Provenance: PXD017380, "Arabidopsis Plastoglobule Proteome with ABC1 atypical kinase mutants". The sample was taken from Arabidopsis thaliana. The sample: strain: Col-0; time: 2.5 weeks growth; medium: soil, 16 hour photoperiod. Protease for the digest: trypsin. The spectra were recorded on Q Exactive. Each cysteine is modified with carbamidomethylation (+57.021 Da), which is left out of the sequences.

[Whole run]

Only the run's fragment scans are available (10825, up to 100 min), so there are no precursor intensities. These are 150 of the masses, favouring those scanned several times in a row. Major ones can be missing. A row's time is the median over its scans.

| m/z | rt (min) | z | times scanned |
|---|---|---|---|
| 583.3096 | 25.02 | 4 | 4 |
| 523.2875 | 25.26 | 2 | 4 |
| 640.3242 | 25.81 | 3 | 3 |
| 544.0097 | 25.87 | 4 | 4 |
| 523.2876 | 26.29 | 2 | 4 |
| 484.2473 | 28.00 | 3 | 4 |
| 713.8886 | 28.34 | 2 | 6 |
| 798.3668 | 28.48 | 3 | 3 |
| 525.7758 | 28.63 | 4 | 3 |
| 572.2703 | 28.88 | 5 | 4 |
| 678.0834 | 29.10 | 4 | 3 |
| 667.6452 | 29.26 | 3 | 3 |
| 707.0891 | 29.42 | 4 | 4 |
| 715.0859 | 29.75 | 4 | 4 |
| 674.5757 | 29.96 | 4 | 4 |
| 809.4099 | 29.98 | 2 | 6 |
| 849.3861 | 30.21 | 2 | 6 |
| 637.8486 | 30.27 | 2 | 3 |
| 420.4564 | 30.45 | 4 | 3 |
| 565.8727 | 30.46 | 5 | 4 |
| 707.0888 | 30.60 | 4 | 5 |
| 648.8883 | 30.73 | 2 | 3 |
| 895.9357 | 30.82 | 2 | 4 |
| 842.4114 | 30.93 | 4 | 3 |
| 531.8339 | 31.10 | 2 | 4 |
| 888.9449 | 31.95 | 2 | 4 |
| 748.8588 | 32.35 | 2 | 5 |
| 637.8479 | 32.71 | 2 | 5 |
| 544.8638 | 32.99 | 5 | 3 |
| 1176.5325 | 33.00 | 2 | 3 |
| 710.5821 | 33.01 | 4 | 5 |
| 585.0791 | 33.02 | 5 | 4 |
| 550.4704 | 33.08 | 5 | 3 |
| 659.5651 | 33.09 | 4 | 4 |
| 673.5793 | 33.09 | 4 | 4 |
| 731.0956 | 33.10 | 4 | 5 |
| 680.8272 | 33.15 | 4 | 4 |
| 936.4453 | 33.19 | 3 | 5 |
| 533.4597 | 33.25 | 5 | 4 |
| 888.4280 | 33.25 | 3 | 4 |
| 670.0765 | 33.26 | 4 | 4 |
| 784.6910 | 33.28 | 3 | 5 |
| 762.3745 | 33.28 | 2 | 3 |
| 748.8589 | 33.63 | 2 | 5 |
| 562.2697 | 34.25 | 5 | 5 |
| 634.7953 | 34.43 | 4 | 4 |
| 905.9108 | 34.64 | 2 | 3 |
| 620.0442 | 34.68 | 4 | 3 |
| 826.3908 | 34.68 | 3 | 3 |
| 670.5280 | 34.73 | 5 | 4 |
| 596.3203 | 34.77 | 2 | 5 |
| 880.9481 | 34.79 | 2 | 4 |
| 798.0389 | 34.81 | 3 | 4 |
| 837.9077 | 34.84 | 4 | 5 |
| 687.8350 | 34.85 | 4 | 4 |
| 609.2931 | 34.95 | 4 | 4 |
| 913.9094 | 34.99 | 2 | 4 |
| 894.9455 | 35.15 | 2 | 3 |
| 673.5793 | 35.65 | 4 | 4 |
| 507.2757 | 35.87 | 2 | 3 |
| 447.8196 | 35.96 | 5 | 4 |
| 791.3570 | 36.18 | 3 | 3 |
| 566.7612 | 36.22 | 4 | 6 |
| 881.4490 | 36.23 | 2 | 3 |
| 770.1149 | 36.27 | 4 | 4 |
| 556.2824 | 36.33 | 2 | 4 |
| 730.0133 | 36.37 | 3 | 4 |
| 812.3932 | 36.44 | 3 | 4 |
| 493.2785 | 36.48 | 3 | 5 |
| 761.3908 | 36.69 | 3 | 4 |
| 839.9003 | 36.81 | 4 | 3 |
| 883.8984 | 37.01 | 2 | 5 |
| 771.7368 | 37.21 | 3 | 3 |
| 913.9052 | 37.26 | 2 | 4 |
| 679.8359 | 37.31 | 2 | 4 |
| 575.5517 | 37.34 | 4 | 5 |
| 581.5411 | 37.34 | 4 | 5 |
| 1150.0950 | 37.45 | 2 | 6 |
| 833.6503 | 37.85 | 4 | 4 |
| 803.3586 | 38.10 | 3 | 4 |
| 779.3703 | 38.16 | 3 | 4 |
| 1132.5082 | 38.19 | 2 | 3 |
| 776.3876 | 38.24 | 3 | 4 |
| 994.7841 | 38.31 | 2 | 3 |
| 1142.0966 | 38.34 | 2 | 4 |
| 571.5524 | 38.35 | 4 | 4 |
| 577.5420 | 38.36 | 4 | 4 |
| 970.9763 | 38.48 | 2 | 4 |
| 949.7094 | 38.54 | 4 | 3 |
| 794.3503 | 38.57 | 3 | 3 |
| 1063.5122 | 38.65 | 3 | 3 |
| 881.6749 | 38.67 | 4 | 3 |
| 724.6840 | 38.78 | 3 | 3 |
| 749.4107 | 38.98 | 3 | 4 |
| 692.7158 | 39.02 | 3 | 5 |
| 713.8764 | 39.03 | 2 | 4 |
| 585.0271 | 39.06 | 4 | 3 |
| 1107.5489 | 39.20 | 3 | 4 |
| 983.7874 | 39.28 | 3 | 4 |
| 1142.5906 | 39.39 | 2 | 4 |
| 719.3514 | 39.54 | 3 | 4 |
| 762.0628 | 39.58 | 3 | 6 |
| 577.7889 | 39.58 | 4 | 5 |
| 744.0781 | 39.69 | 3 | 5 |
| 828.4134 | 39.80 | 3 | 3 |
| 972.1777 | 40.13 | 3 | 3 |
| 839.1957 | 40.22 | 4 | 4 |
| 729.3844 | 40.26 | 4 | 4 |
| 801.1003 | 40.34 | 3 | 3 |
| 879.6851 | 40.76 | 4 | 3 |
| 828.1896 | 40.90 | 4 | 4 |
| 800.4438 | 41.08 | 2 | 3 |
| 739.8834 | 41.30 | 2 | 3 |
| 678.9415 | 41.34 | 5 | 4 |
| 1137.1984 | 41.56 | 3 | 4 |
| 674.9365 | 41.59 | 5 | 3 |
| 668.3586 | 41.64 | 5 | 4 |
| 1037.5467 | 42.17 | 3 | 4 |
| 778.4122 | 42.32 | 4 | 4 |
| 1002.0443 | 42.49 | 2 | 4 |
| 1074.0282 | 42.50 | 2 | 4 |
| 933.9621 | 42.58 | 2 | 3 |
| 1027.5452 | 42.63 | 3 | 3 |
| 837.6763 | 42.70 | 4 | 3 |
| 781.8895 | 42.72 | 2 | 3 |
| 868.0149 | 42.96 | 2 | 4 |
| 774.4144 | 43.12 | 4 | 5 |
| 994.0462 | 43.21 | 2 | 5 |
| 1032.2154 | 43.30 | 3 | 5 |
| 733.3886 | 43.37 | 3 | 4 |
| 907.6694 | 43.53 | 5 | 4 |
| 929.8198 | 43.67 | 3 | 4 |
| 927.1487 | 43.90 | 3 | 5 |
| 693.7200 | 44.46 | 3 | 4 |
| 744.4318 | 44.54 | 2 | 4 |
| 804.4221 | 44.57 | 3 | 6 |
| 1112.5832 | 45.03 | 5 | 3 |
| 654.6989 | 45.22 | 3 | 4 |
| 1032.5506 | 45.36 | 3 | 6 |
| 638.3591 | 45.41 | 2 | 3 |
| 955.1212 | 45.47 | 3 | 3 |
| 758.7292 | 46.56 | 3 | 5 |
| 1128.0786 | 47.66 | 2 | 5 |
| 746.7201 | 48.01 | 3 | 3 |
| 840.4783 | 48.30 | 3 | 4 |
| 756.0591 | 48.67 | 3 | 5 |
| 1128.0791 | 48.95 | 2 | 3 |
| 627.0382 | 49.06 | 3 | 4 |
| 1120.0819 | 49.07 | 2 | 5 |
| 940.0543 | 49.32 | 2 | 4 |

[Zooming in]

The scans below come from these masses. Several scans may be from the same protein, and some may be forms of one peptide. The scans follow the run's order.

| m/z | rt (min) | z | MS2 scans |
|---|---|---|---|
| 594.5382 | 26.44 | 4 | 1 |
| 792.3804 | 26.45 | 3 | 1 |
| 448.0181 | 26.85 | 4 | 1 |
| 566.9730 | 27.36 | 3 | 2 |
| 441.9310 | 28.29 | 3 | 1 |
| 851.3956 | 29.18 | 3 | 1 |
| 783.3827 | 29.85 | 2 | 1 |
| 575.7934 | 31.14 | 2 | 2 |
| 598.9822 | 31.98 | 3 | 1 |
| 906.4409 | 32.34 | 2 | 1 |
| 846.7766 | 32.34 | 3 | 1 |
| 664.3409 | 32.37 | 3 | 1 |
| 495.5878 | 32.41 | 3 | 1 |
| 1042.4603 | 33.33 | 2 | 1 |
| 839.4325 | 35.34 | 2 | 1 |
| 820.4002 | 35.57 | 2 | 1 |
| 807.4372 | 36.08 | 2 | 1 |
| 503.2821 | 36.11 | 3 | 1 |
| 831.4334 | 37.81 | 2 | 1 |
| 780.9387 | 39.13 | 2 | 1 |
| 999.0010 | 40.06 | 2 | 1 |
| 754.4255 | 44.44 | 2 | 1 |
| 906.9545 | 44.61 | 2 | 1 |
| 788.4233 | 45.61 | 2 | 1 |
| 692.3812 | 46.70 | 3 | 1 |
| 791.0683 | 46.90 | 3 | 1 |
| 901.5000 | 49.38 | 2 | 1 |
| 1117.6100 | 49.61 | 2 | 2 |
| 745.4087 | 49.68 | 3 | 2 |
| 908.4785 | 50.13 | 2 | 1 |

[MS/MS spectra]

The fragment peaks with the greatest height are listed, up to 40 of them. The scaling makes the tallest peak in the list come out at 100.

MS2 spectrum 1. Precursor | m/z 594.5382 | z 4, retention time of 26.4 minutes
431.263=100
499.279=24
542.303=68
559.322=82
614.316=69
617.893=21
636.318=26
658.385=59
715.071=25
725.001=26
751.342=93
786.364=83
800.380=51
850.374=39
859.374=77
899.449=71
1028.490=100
Interpretation: KGELADGEVEKDDDSEVQIGNK
Assignment confidence: strong, 90%
Source protein: Brefeldin A-inhibited guanine nucleotide-exchange protein 3 (BIG3, Q9LPC5)
Marked peaks:
m/z 431.263: y4
m/z 559.322: y5
m/z 658.385: y6
m/z 614.316: b6
m/z 800.380: b8
m/z 899.449: b9
m/z 1028.490: b10
m/z 636.318: b12++
m/z 751.342: b14++
m/z 859.374: b16++
m/z 542.303: y5-NH3
m/z 850.374: b16-H2O++

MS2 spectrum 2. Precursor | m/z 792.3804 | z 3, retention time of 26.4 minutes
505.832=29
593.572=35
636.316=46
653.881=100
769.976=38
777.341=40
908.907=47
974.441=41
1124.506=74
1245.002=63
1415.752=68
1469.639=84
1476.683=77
Interpretation: KGELADGEVEKDDDSEVQIGNK
Assignment confidence: weak, 60%
Source protein: Brefeldin A-inhibited guanine nucleotide-exchange protein 3 (BIG3, Q9LPC5), if the peptide is right
Marked peaks:
m/z 1476.683: y13
m/z 974.441: y18++
m/z 636.316: b12++
m/z 908.907: b17++

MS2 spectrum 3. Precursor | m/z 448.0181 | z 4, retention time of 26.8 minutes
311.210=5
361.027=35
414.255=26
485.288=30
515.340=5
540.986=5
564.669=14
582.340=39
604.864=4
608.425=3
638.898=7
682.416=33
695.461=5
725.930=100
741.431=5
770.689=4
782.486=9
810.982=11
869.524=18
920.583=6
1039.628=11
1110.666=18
Interpretation: PAGLSSSLRPLKPAAAPR
Assignment confidence: strong, 90%
Source protein: Translocase of chloroplast 159, chloroplastic (TOC159, O81283)
Marked peaks:
m/z 485.288: y5
m/z 582.340: y6
m/z 920.583: y9
m/z 638.898: y12++
m/z 682.416: y13++
m/z 725.930: y14++
m/z 810.982: y16++
m/z 540.986: y16+++
m/z 564.669: y17+++

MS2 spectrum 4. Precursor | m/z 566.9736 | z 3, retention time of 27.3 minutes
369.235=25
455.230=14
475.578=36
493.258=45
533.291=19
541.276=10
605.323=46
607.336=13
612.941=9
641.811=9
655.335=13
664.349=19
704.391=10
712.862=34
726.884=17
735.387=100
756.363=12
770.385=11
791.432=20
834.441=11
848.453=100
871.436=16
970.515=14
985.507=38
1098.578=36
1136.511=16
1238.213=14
Interpretation: TKEELLHGSVSEITR
Assignment confidence: very strong, 99%
Source protein: Conserved oligomeric Golgi complex subunit 2 (AT9943_LOCUS16582, A0A7G2F0N3)
Marked peaks:
m/z 605.323: y5
m/z 704.391: y6
m/z 791.432: y7
m/z 848.453: y8
m/z 985.507: y9
m/z 493.258: y9++
m/z 1098.578: y10
m/z 735.387: y13++
m/z 533.291: y14+++
m/z 541.276: y10-NH3++
m/z 726.884: y13-NH3++
m/z 834.441: b7-NH3

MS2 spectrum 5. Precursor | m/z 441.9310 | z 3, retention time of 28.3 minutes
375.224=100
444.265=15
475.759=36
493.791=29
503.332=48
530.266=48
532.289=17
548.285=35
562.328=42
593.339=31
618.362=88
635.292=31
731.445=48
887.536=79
Interpretation: TVHVGVLDSLKR
Assignment confidence: strong, 90%
Source protein: Translation initiation factor IF-2, chloroplastic (At1g17220, Q9SHI1)
Marked peaks:
m/z 503.332: y4
m/z 618.362: y5
m/z 731.445: y6
m/z 887.536: y8
m/z 444.265: y8++
m/z 562.328: y10++
m/z 375.224: y10+++
m/z 593.339: b6

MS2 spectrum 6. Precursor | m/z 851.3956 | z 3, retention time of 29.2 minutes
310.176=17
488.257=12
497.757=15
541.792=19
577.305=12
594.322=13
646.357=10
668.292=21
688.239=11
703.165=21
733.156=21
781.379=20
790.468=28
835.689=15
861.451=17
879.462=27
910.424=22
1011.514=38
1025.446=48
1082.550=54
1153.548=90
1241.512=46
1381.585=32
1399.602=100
Interpretation: IITHETTTNAAGTSEDELENDYK
Assignment confidence: strong, 90%
Source protein: Conserved oligomeric Golgi complex subunit 2 (AT9943_LOCUS16582, A0A7G2F0N3)
Marked peaks:
m/z 310.176: y2
m/z 668.292: y5
m/z 781.379: y6
m/z 910.424: y7
m/z 1025.446: y8
m/z 1241.512: y10
m/z 1399.602: y12
m/z 594.322: b5
m/z 1011.514: b9
m/z 1082.550: b10
m/z 577.305: b11++
m/z 1381.585: y12-H2O
m/z 879.462: b8-H2O

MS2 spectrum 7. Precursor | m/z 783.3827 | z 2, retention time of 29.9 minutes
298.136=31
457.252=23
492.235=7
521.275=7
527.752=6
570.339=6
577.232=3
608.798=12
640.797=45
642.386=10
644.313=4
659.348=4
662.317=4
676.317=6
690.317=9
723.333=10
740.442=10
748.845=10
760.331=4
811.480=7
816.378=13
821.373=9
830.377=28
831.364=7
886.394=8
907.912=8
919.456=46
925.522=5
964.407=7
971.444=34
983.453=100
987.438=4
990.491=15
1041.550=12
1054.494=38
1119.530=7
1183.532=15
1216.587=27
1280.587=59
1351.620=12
Interpretation: ITAPEAPYSDNIM[Oxidation]K
Assignment confidence: very strong, 99%
Source protein: Sister chromatid cohesion protein PDS5 homolog A (PDS5A, B6EUB3)
Marked peaks:
m/z 521.275: y4
m/z 723.333: y6
m/z 886.394: y7
m/z 983.453: y8
m/z 492.235: y8++
m/z 1054.494: y9
m/z 527.752: y9++
m/z 1183.532: y10
m/z 1280.587: y11
m/z 640.797: y11++
m/z 1351.620: y12
m/z 676.317: y12++
m/z 919.456: y8-CH4SO
m/z 990.491: y9-CH4SO
m/z 1119.530: y10-CH4SO
m/z 1216.587: y11-CH4SO
m/z 608.798: y11-CH4SO++
m/z 644.313: y12-CH4SO++
Probable co-eluting peptide: GGSTGYDNAVALPAGGR, 2+, precursor 781.88. Ions: y5 457.252, y6 570.339, y8 740.442, y9 811.480, y10 925.522

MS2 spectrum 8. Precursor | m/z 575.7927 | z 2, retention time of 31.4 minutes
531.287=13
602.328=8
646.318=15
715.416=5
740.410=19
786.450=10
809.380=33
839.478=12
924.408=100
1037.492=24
Interpretation: LLDYDENIR
Assignment confidence: very strong, 99%
Source protein: Sister chromatid cohesion protein PDS5 homolog A (PDS5A, B6EUB3)
Marked peaks:
m/z 531.287: y4
m/z 646.318: y5
m/z 809.380: y6
m/z 924.408: y7
m/z 1037.492: y8

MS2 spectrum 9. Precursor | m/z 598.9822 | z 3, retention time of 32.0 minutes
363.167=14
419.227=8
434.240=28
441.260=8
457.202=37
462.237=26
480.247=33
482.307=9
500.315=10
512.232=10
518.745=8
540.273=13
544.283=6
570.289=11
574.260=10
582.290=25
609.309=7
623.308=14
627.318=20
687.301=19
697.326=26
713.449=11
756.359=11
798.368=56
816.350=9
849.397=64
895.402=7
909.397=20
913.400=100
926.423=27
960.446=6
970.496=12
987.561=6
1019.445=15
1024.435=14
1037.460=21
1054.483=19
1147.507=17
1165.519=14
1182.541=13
Interpretation: VVTSLLQQQTDYNGTK
Assignment confidence: very strong, 99%
Source protein: hypothetical protein (AT9943_LOCUS10295, A0A7G2EIX0)
Marked peaks:
m/z 419.227: y4
m/z 582.290: y5
m/z 697.326: y6
m/z 798.368: y7
m/z 926.423: y8
m/z 1054.483: y9
m/z 1182.541: y10
m/z 500.315: b5
m/z 909.397: y8-NH3
m/z 1037.460: y9-NH3
m/z 518.745: y9-H2O++
m/z 1165.519: y10-NH3

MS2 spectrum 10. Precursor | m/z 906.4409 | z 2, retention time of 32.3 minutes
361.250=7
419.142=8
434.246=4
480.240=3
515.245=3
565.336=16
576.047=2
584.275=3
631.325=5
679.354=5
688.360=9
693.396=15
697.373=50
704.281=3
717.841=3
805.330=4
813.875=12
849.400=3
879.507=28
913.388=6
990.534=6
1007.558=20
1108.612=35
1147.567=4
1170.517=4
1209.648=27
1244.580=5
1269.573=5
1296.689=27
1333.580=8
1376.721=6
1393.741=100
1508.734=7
Interpretation: SESDPSTTQSVQGFITK
Assignment confidence: very strong, 99%
Source protein: Brefeldin A-inhibited guanine nucleotide-exchange protein 3 (BIG3, Q9LPC5)
Marked peaks:
m/z 361.250: y3
m/z 565.336: y5
m/z 693.396: y6
m/z 879.507: y8
m/z 1007.558: y9
m/z 1108.612: y10
m/z 1209.648: y11
m/z 1296.689: y12
m/z 1393.741: y13
m/z 697.373: y13++
m/z 1508.734: y14
m/z 419.142: b4
m/z 704.281: b7
m/z 805.330: b8
m/z 990.534: y9-NH3
m/z 1376.721: y13-NH3
m/z 688.360: y13-H2O++
m/z 515.245: PSTTQ internal

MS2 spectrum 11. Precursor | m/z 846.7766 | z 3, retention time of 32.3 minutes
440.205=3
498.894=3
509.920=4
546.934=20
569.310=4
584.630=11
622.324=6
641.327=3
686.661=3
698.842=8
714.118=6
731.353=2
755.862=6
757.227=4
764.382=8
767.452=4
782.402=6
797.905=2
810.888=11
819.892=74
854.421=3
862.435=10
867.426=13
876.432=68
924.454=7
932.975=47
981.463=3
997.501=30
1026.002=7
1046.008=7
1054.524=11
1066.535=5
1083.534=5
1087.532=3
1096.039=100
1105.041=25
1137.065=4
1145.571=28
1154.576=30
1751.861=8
Interpretation: TSKPKPQPSDASGDNQIIEGGTVVI
Assignment confidence: very strong, 99%
Source protein: K(+) efflux antiporter 1, chloroplastic (KEA1, Q9ZTZ7)
Marked peaks:
m/z 641.327: b13++
m/z 698.842: b14++
m/z 755.862: b15++
m/z 819.892: b16++
m/z 1751.861: b17
m/z 876.432: b17++
m/z 932.975: b18++
m/z 997.501: b19++
m/z 1026.002: b20++
m/z 1054.524: b21++
m/z 1105.041: b22++
m/z 1154.576: b23++
m/z 810.888: b16-H2O++
m/z 867.426: b17-H2O++
m/z 924.454: b18-NH3++
m/z 1046.008: b21-NH3++
m/z 1096.039: b22-H2O++
m/z 1145.571: b23-H2O++

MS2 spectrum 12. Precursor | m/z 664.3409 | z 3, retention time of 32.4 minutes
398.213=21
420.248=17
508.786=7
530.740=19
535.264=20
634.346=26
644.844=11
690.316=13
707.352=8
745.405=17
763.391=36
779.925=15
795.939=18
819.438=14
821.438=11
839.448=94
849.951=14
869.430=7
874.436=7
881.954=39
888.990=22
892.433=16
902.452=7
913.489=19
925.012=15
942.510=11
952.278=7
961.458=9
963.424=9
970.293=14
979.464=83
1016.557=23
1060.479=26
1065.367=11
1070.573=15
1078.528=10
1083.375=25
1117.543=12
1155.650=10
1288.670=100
Interpretation: DLGM[Oxidation]AAKPLVSEEVDSSVK
Assignment confidence: very strong, 99%
Source protein: Translation initiation factor IF-2, chloroplastic (At1g17220, Q9SHI1)
Marked peaks:
m/z 420.248: y4
m/z 634.346: y6
m/z 763.391: y7
m/z 892.433: y8
m/z 979.464: y9
m/z 1078.528: y10
m/z 1288.670: y12
m/z 644.844: y12++
m/z 779.925: y15++
m/z 881.954: y17++
m/z 913.489: b9
m/z 961.458: y9-H2O
m/z 849.951: y17-CH4SO++

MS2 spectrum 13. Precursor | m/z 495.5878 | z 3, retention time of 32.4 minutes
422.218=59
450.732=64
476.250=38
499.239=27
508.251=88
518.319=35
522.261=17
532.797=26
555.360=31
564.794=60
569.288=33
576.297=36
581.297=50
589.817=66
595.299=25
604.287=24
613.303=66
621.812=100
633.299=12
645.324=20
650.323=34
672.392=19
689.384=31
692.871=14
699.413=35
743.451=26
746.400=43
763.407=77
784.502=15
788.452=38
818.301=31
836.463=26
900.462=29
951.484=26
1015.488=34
Interpretation: EINLDHLQM[Oxidation]LDK
Assignment confidence: very strong, 99%
Source protein: Sister chromatid cohesion protein PDS5 homolog A (PDS5A, B6EUB3)
Marked peaks:
m/z 522.261: y4
m/z 650.323: y5
m/z 763.407: y6
m/z 900.462: y7
m/z 450.732: y7++
m/z 1015.488: y8
m/z 508.251: y8++
m/z 564.794: y9++
m/z 621.812: y10++
m/z 633.299: y5-NH3
m/z 836.463: y7-CH4SO
m/z 476.250: y8-CH4SO++
m/z 499.239: y8-H2O++
m/z 589.817: y10-CH4SO++
m/z 613.303: y10-NH3++

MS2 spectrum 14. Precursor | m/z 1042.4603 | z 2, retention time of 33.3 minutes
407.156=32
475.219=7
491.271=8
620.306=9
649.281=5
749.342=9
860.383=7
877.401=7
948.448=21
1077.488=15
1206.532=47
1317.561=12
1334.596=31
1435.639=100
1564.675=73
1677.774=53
Interpretation: YNELETQEEAQEETGWK
Assignment confidence: very strong, 99%
Source protein: chorismate mutase (AT9943_LOCUS18837, A0A7G2FDR8) (or a close relative)
Marked peaks:
m/z 491.271: y4
m/z 620.306: y5
m/z 749.342: y6
m/z 877.401: y7
m/z 948.448: y8
m/z 1077.488: y9
m/z 1206.532: y10
m/z 1334.596: y11
m/z 1435.639: y12
m/z 1564.675: y13
m/z 1677.774: y14
m/z 407.156: b3
m/z 649.281: b5
m/z 860.383: b7-H2O
m/z 1317.561: b11-H2O

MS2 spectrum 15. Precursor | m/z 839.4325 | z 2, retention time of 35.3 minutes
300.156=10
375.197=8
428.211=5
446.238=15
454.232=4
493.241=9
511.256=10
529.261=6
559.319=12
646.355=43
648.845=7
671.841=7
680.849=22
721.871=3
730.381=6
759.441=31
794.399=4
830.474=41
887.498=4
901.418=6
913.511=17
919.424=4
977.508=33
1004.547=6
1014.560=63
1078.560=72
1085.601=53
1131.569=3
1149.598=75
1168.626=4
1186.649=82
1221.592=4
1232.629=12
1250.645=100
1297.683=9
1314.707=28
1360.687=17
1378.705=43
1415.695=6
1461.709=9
Interpretation: EAVQTATM[Oxidation]ALSLAEAR
Assignment confidence: very strong, 99%
Source protein: K(+) efflux antiporter 1, chloroplastic (KEA1, Q9ZTZ7)
Marked peaks:
m/z 375.197: y3
m/z 446.238: y4
m/z 559.319: y5
m/z 646.355: y6
m/z 759.441: y7
m/z 830.474: y8
m/z 977.508: y9
m/z 1078.560: y10
m/z 1149.598: y11
m/z 1250.645: y12
m/z 1378.705: y13
m/z 300.156: b3
m/z 428.211: b4
m/z 529.261: b5
m/z 919.424: b9
m/z 1232.629: b12
m/z 913.511: y9-CH4SO
m/z 1014.560: y10-CH4SO
m/z 1085.601: y11-CH4SO
m/z 1131.569: y11-H2O
m/z 1186.649: y12-CH4SO
m/z 1314.707: y13-CH4SO
m/z 1360.687: y13-H2O
m/z 680.849: y13-H2O++
m/z 730.381: y14-H2O++
m/z 511.256: b5-H2O
m/z 901.418: b9-H2O
m/z 1168.626: b12-CH4SO
m/z 1415.695: b14-NH3

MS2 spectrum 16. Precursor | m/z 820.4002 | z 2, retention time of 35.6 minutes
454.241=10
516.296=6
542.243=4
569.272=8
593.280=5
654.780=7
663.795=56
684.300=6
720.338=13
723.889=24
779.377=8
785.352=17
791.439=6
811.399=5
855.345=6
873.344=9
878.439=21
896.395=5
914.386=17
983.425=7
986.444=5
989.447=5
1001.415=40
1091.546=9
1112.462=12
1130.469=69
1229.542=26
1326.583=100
Interpretation: SLLPVESETDDLQGH
Assignment confidence: very strong, 99%
Source protein: K(+) efflux antiporter 1, chloroplastic (KEA1, Q9ZTZ7) (or a close relative)
Marked peaks:
m/z 454.241: y4
m/z 569.272: y5
m/z 684.300: y6
m/z 785.352: y7
m/z 914.386: y8
m/z 1001.415: y9
m/z 1130.469: y10
m/z 1229.542: y11
m/z 1326.583: y12
m/z 663.795: y12++
m/z 720.338: y13++
m/z 983.425: y9-H2O
m/z 1112.462: y10-H2O
m/z 654.780: y12-H2O++
m/z 811.399: parent-H2O++
m/z 542.243: PVESE internal

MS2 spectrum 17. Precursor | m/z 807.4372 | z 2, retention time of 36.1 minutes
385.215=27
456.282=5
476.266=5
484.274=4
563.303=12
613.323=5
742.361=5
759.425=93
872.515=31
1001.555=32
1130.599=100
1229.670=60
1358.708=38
Interpretation: VGVEVEELPVSESLK
Assignment confidence: very strong, 99%
Source protein: Translocase of chloroplast 159, chloroplastic (TOC159, O81283)
Marked peaks:
m/z 476.266: y4
m/z 563.303: y5
m/z 759.425: y7
m/z 872.515: y8
m/z 1001.555: y9
m/z 1130.599: y10
m/z 1229.670: y11
m/z 1358.708: y12
m/z 385.215: b4
m/z 484.274: b5
m/z 613.323: b6
m/z 742.361: b7
m/z 456.282: a5

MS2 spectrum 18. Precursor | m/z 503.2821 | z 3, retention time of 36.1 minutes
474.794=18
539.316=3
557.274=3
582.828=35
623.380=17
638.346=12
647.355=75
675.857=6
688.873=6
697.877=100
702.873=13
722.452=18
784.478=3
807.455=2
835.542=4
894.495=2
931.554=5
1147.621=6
Interpretation: LTESEFRPLFIR
Assignment confidence: strong, 90%
Source protein: hypothetical protein (AT9943_LOCUS10295, A0A7G2EIX0)
Marked peaks:
m/z 474.794: y7++
m/z 539.316: y8++
m/z 582.828: y9++
m/z 647.355: y10++
m/z 697.877: y11++
m/z 784.478: y6-NH3
m/z 931.554: y7-NH3
m/z 1147.621: y9-NH3
m/z 638.346: y10-H2O++
m/z 688.873: y11-H2O++

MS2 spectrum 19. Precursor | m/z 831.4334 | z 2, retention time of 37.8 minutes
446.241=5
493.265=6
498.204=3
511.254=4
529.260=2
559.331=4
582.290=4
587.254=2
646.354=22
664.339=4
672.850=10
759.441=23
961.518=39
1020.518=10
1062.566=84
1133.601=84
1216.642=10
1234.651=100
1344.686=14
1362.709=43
Relative to scan 15, this peptide measures about 16.00 Da lighter. The peaks in common include that scan's b5, y4, y6 and y7. Moved by the same mass: scan 15's b12 to 1216.642, y9 to 961.518, y10 to 1062.566, y11 to 1133.601, y12 to 1234.651.
Interpretation: EAVQTATMALSLAEAR
Assignment confidence: very strong, 99%
Source protein: K(+) efflux antiporter 1, chloroplastic (KEA1, Q9ZTZ7)
Marked peaks:
m/z 446.241: y4
m/z 646.354: y6
m/z 759.441: y7
m/z 961.518: y9
m/z 1062.566: y10
m/z 1133.601: y11
m/z 1234.651: y12
m/z 1362.709: y13
m/z 529.260: b5
m/z 1216.642: b12
m/z 1344.686: y13-H2O
m/z 672.850: y13-H2O++
m/z 511.254: b5-H2O
m/z 582.290: b6-H2O

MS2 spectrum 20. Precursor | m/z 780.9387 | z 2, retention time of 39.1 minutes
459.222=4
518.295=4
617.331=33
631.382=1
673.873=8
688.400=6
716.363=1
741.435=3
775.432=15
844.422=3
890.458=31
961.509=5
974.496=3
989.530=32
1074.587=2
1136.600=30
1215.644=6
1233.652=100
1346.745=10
Interpretation: TILPFVDSGLQSGVK
Assignment confidence: very strong, 99%
Source protein: hypothetical protein (AT9943_LOCUS10295, A0A7G2EIX0)
Marked peaks:
m/z 518.295: y5
m/z 631.382: y6
m/z 688.400: y7
m/z 775.432: y8
m/z 890.458: y9
m/z 989.530: y10
m/z 1136.600: y11
m/z 1233.652: y12
m/z 617.331: y12++
m/z 1346.745: y13
m/z 673.873: y13++
m/z 1215.644: y12-H2O
m/z 459.222: PFVD internal

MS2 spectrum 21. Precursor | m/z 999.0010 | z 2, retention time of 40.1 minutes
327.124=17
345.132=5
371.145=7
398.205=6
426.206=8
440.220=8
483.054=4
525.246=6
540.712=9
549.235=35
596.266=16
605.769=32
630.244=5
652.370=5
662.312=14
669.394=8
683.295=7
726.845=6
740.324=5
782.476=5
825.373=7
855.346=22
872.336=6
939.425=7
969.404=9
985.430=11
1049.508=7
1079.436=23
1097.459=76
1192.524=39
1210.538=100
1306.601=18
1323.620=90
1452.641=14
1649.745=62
Interpretation: PQPSDASGDNQIIEGGTVVI
Assignment confidence: strong, 90%
Source protein: K(+) efflux antiporter 1, chloroplastic (KEA1, Q9ZTZ7)
Marked peaks:
m/z 596.266: b6
m/z 683.295: b7
m/z 740.324: b8
m/z 855.346: b9
m/z 969.404: b10
m/z 1097.459: b11
m/z 1210.538: b12
m/z 1323.620: b13
m/z 1452.641: b14
m/z 1079.436: b11-H2O
m/z 1192.524: b12-H2O
m/z 1306.601: b13-NH3
m/z 1649.745: b17-H2O

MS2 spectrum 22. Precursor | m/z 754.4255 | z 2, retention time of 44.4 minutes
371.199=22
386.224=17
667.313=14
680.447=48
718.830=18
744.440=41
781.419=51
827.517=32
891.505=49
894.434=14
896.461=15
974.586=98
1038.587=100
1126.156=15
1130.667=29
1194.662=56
Interpretation: AEIGVFFPM[Oxidation]IVLR
Assignment confidence: strong, 90%
Source protein: Brefeldin A-inhibited guanine nucleotide-exchange protein 3 (BIG3, Q9LPC5) (or a close relative)
Marked peaks:
m/z 744.440: y6
m/z 891.505: y7
m/z 1038.587: y8
m/z 1194.662: y10
m/z 1130.667: y10-CH4SO

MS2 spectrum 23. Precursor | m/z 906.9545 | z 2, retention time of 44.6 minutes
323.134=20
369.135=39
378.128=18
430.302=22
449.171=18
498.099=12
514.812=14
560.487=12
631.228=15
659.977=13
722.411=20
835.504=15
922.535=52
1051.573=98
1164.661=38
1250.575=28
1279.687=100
Interpretation: EAADFDIESIYELGLK
Assignment confidence: strong, 90%
Source protein: hypothetical protein (AT9943_LOCUS10295, A0A7G2EIX0)
Marked peaks:
m/z 430.302: y4
m/z 722.411: y6
m/z 835.504: y7
m/z 922.535: y8
m/z 1051.573: y9
m/z 1164.661: y10
m/z 1279.687: y11
m/z 369.135: b4-H2O
m/z 631.228: b6-H2O
m/z 449.171: ADFD internal

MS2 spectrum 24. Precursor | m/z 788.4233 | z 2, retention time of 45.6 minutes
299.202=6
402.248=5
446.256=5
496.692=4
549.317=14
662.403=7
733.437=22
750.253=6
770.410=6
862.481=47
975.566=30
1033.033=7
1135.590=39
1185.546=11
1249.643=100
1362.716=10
Interpretation: AAAINCIEALFNLR
Assignment confidence: very strong, 99%
Source protein: hypothetical protein (AT9943_LOCUS10295, A0A7G2EIX0)
Marked peaks:
m/z 402.248: y3
m/z 549.317: y4
m/z 662.403: y5
m/z 733.437: y6
m/z 862.481: y7
m/z 975.566: y8
m/z 1135.590: y9
m/z 1249.643: y10
m/z 1362.716: y11

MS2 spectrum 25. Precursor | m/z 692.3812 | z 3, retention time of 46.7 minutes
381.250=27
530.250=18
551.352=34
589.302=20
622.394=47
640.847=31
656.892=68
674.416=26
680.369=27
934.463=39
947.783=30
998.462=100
Interpretation: APLVVAAIQTLGNM[Oxidation]GESLFK
Assignment confidence: strong, 90%
Source protein: Brefeldin A-inhibited guanine nucleotide-exchange protein 3 (BIG3, Q9LPC5)
Marked peaks:
m/z 680.369: y6
m/z 998.462: y9
m/z 381.250: b4
m/z 551.352: b6
m/z 622.394: b7
m/z 934.463: y9-CH4SO

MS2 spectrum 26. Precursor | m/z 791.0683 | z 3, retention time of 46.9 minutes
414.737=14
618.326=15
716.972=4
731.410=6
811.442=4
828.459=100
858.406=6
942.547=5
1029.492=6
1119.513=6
Interpretation: NAMEGLLESVEEQIPIGSAEVR
Assignment confidence: weak, 60%
Source protein: Translation initiation factor IF-2, chloroplastic (At1g17220, Q9SHI1), if the peptide is right
Marked peaks:
m/z 618.326: y6
m/z 731.410: y7
m/z 828.459: y8
m/z 414.737: y8++
m/z 858.406: b8
m/z 811.442: y8-NH3

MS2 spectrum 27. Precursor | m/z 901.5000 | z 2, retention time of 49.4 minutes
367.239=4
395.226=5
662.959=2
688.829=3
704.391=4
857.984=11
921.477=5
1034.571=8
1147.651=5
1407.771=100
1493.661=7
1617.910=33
Interpretation: SPPLPYLLSW[Dioxidation]LLQSR
Assignment confidence: very weak, 35%
Source protein: Translocase of chloroplast 159, chloroplastic (TOC159, O81283), if the peptide is right
Marked peaks:
m/z 921.477: y7
m/z 1034.571: y8
m/z 1147.651: y9
m/z 1407.771: y11
m/z 704.391: y11++
m/z 1617.910: y13
m/z 857.984: y14++
m/z 395.226: b4

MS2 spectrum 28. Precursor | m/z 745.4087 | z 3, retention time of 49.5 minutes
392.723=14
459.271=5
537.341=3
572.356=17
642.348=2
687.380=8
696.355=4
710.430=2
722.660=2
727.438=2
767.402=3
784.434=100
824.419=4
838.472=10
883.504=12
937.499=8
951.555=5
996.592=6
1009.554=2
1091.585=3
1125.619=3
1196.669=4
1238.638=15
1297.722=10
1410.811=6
Interpretation: DGDLPVVQITAELVPDIVGQR
Assignment confidence: very strong, 99%
Source protein: K(+) efflux antiporter 1, chloroplastic (KEA1, Q9ZTZ7)
Marked peaks:
m/z 459.271: y4
m/z 572.356: y5
m/z 687.380: y6
m/z 784.434: y7
m/z 392.723: y7++
m/z 883.504: y8
m/z 996.592: y9
m/z 1125.619: y10
m/z 1196.669: y11
m/z 1297.722: y12
m/z 1410.811: y13
m/z 696.355: b7
m/z 824.419: b8
m/z 937.499: b9
m/z 1238.638: b12
m/z 767.402: y7-NH3
m/z 1091.585: b11-H2O
m/z 537.341: PVVQI internal

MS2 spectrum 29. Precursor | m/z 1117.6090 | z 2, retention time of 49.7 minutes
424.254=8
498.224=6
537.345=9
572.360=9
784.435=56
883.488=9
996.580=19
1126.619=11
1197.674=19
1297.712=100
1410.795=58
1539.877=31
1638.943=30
The same neutral mass as scan 28, at another charge and at about the same time. Shared peaks include that scan's y5, y7, y8, y9, y12 and y13.
Interpretation: DGDLPVVQITAELVPDIVGQR
Assignment confidence: strong, 90%
Source protein: K(+) efflux antiporter 1, chloroplastic (KEA1, Q9ZTZ7)
Marked peaks:
m/z 572.360: y5
m/z 784.435: y7
m/z 883.488: y8
m/z 996.580: y9
m/z 1297.712: y12
m/z 1410.795: y13
m/z 498.224: b5
m/z 424.254: PVVQ internal

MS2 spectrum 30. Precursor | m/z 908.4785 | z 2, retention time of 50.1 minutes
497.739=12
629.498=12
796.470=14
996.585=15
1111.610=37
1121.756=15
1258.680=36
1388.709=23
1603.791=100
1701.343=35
Interpretation: VISEEFDSIFLEFLK
Assignment confidence: strong, 90%
Source protein: Sister chromatid cohesion protein PDS5 homolog A (PDS5A, B6EUB3)
Marked peaks:
m/z 796.470: y6
m/z 996.585: y8
m/z 1111.610: y9
m/z 1258.680: y10
m/z 1603.791: y13

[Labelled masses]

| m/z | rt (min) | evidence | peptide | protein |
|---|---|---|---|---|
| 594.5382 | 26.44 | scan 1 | KGELADGEVEKDDDSEVQIGNK | BIG3 |
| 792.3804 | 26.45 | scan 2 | KGELADGEVEKDDDSEVQIGNK (uncertain) | BIG3, if the peptide is right |
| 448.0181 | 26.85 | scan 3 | PAGLSSSLRPLKPAAAPR | TOC159 |
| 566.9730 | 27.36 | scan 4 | TKEELLHGSVSEITR | Conserved oligomeric Golgi complex subunit 2 (A0A7G2F0N3) |
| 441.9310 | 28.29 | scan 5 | TVHVGVLDSLKR | At1g17220 |
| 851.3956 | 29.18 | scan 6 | IITHETTTNAAGTSEDELENDYK | Conserved oligomeric Golgi complex subunit 2 (A0A7G2F0N3) |
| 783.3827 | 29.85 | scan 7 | ITAPEAPYSDNIM[Oxidation]K | PDS5A |
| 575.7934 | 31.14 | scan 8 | LLDYDENIR | PDS5A |
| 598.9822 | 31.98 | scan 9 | VVTSLLQQQTDYNGTK | hypothetical protein (A0A7G2EIX0) |
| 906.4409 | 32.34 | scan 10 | SESDPSTTQSVQGFITK | BIG3 |
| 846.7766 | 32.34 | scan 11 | TSKPKPQPSDASGDNQIIEGGTVVI | KEA1 |
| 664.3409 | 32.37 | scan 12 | DLGM[Oxidation]AAKPLVSEEVDSSVK | At1g17220 |
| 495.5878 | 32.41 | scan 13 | EINLDHLQM[Oxidation]LDK | PDS5A |
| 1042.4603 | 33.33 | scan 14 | YNELETQEEAQEETGWK | chorismate mutase (A0A7G2FDR8) (or a close relative) |
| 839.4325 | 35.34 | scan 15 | EAVQTATM[Oxidation]ALSLAEAR | KEA1 |
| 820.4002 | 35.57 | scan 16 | SLLPVESETDDLQGH | KEA1 (or a close relative) |
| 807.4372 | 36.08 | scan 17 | VGVEVEELPVSESLK | TOC159 |
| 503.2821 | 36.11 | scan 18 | LTESEFRPLFIR | hypothetical protein (A0A7G2EIX0) |
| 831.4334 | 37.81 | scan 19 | EAVQTATMALSLAEAR | KEA1 |
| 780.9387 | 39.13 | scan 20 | TILPFVDSGLQSGVK | hypothetical protein (A0A7G2EIX0) |
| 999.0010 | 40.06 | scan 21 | PQPSDASGDNQIIEGGTVVI | KEA1 |
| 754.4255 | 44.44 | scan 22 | AEIGVFFPM[Oxidation]IVLR | BIG3 (or a close relative) |
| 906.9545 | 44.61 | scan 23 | EAADFDIESIYELGLK | hypothetical protein (A0A7G2EIX0) |
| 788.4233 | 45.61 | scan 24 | AAAINCIEALFNLR | hypothetical protein (A0A7G2EIX0) |
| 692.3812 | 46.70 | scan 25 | APLVVAAIQTLGNM[Oxidation]GESLFK | BIG3 |
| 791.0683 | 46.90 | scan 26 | NAMEGLLESVEEQIPIGSAEVR (uncertain) | At1g17220, if the peptide is right |
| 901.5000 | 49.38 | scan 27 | SPPLPYLLSW[Dioxidation]LLQSR (only a guess) | TOC159, if the peptide is right |
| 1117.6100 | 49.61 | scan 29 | DGDLPVVQITAELVPDIVGQR | KEA1 |
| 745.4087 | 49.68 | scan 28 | DGDLPVVQITAELVPDIVGQR | KEA1 |
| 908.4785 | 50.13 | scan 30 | VISEEFDSIFLEFLK | PDS5A |

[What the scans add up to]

- Scans 1, 10, 22 and 25: 4 peptides of Brefeldin A-inhibited guanine nucleotide-exchange protein 3 (BIG3, Q9LPC5). These scans cover residues 233-249, 314-335, 434-446 and 1687-1706 of its 1750 residues. 1 of the peptides could also come from a close relative. Scan 2 may belong here too.
- Scans 3 and 17: 2 peptides of Translocase of chloroplast 159, chloroplastic (TOC159, O81283). These scans cover residues 547-561 and 740-757 of its 1503 residues. Scan 27 may belong here too.
- Scans 4 and 6: 2 peptides of Conserved oligomeric Golgi complex subunit 2 (AT9943_LOCUS16582, A0A7G2F0N3). These scans cover residues 296-318 and 648-662 of its 1224 residues.
- Scans 5 and 12: 2 peptides of Translation initiation factor IF-2, chloroplastic (At1g17220, Q9SHI1). These scans cover residues 291-309 and 957-968 of its 1026 residues. Scan 26 may belong here too.
- Scans 7, 8, 13 and 30: 4 peptides of Sister chromatid cohesion protein PDS5 homolog A (PDS5A, B6EUB3). These scans cover residues 86-99, 299-313, 354-362 and 1190-1201 of its 1605 residues.
- Scans 9, 18, 20, 23 and 24: 5 peptides of hypothetical protein (AT9943_LOCUS10295, A0A7G2EIX0). These scans cover residues 1116-1131, 1312-1326, 2028-2041, 2695-2710 and 3018-3029 of its 3277 residues.
- Scans 11, 15, 16, 19, 21, 28 and 29: 5 peptides of K(+) efflux antiporter 1, chloroplastic (KEA1, Q9ZTZ7). These scans cover residues 209-224, 395-415, 983-997 and 1169-1193 of its 1193 residues. 1 of the peptides could also come from a close relative.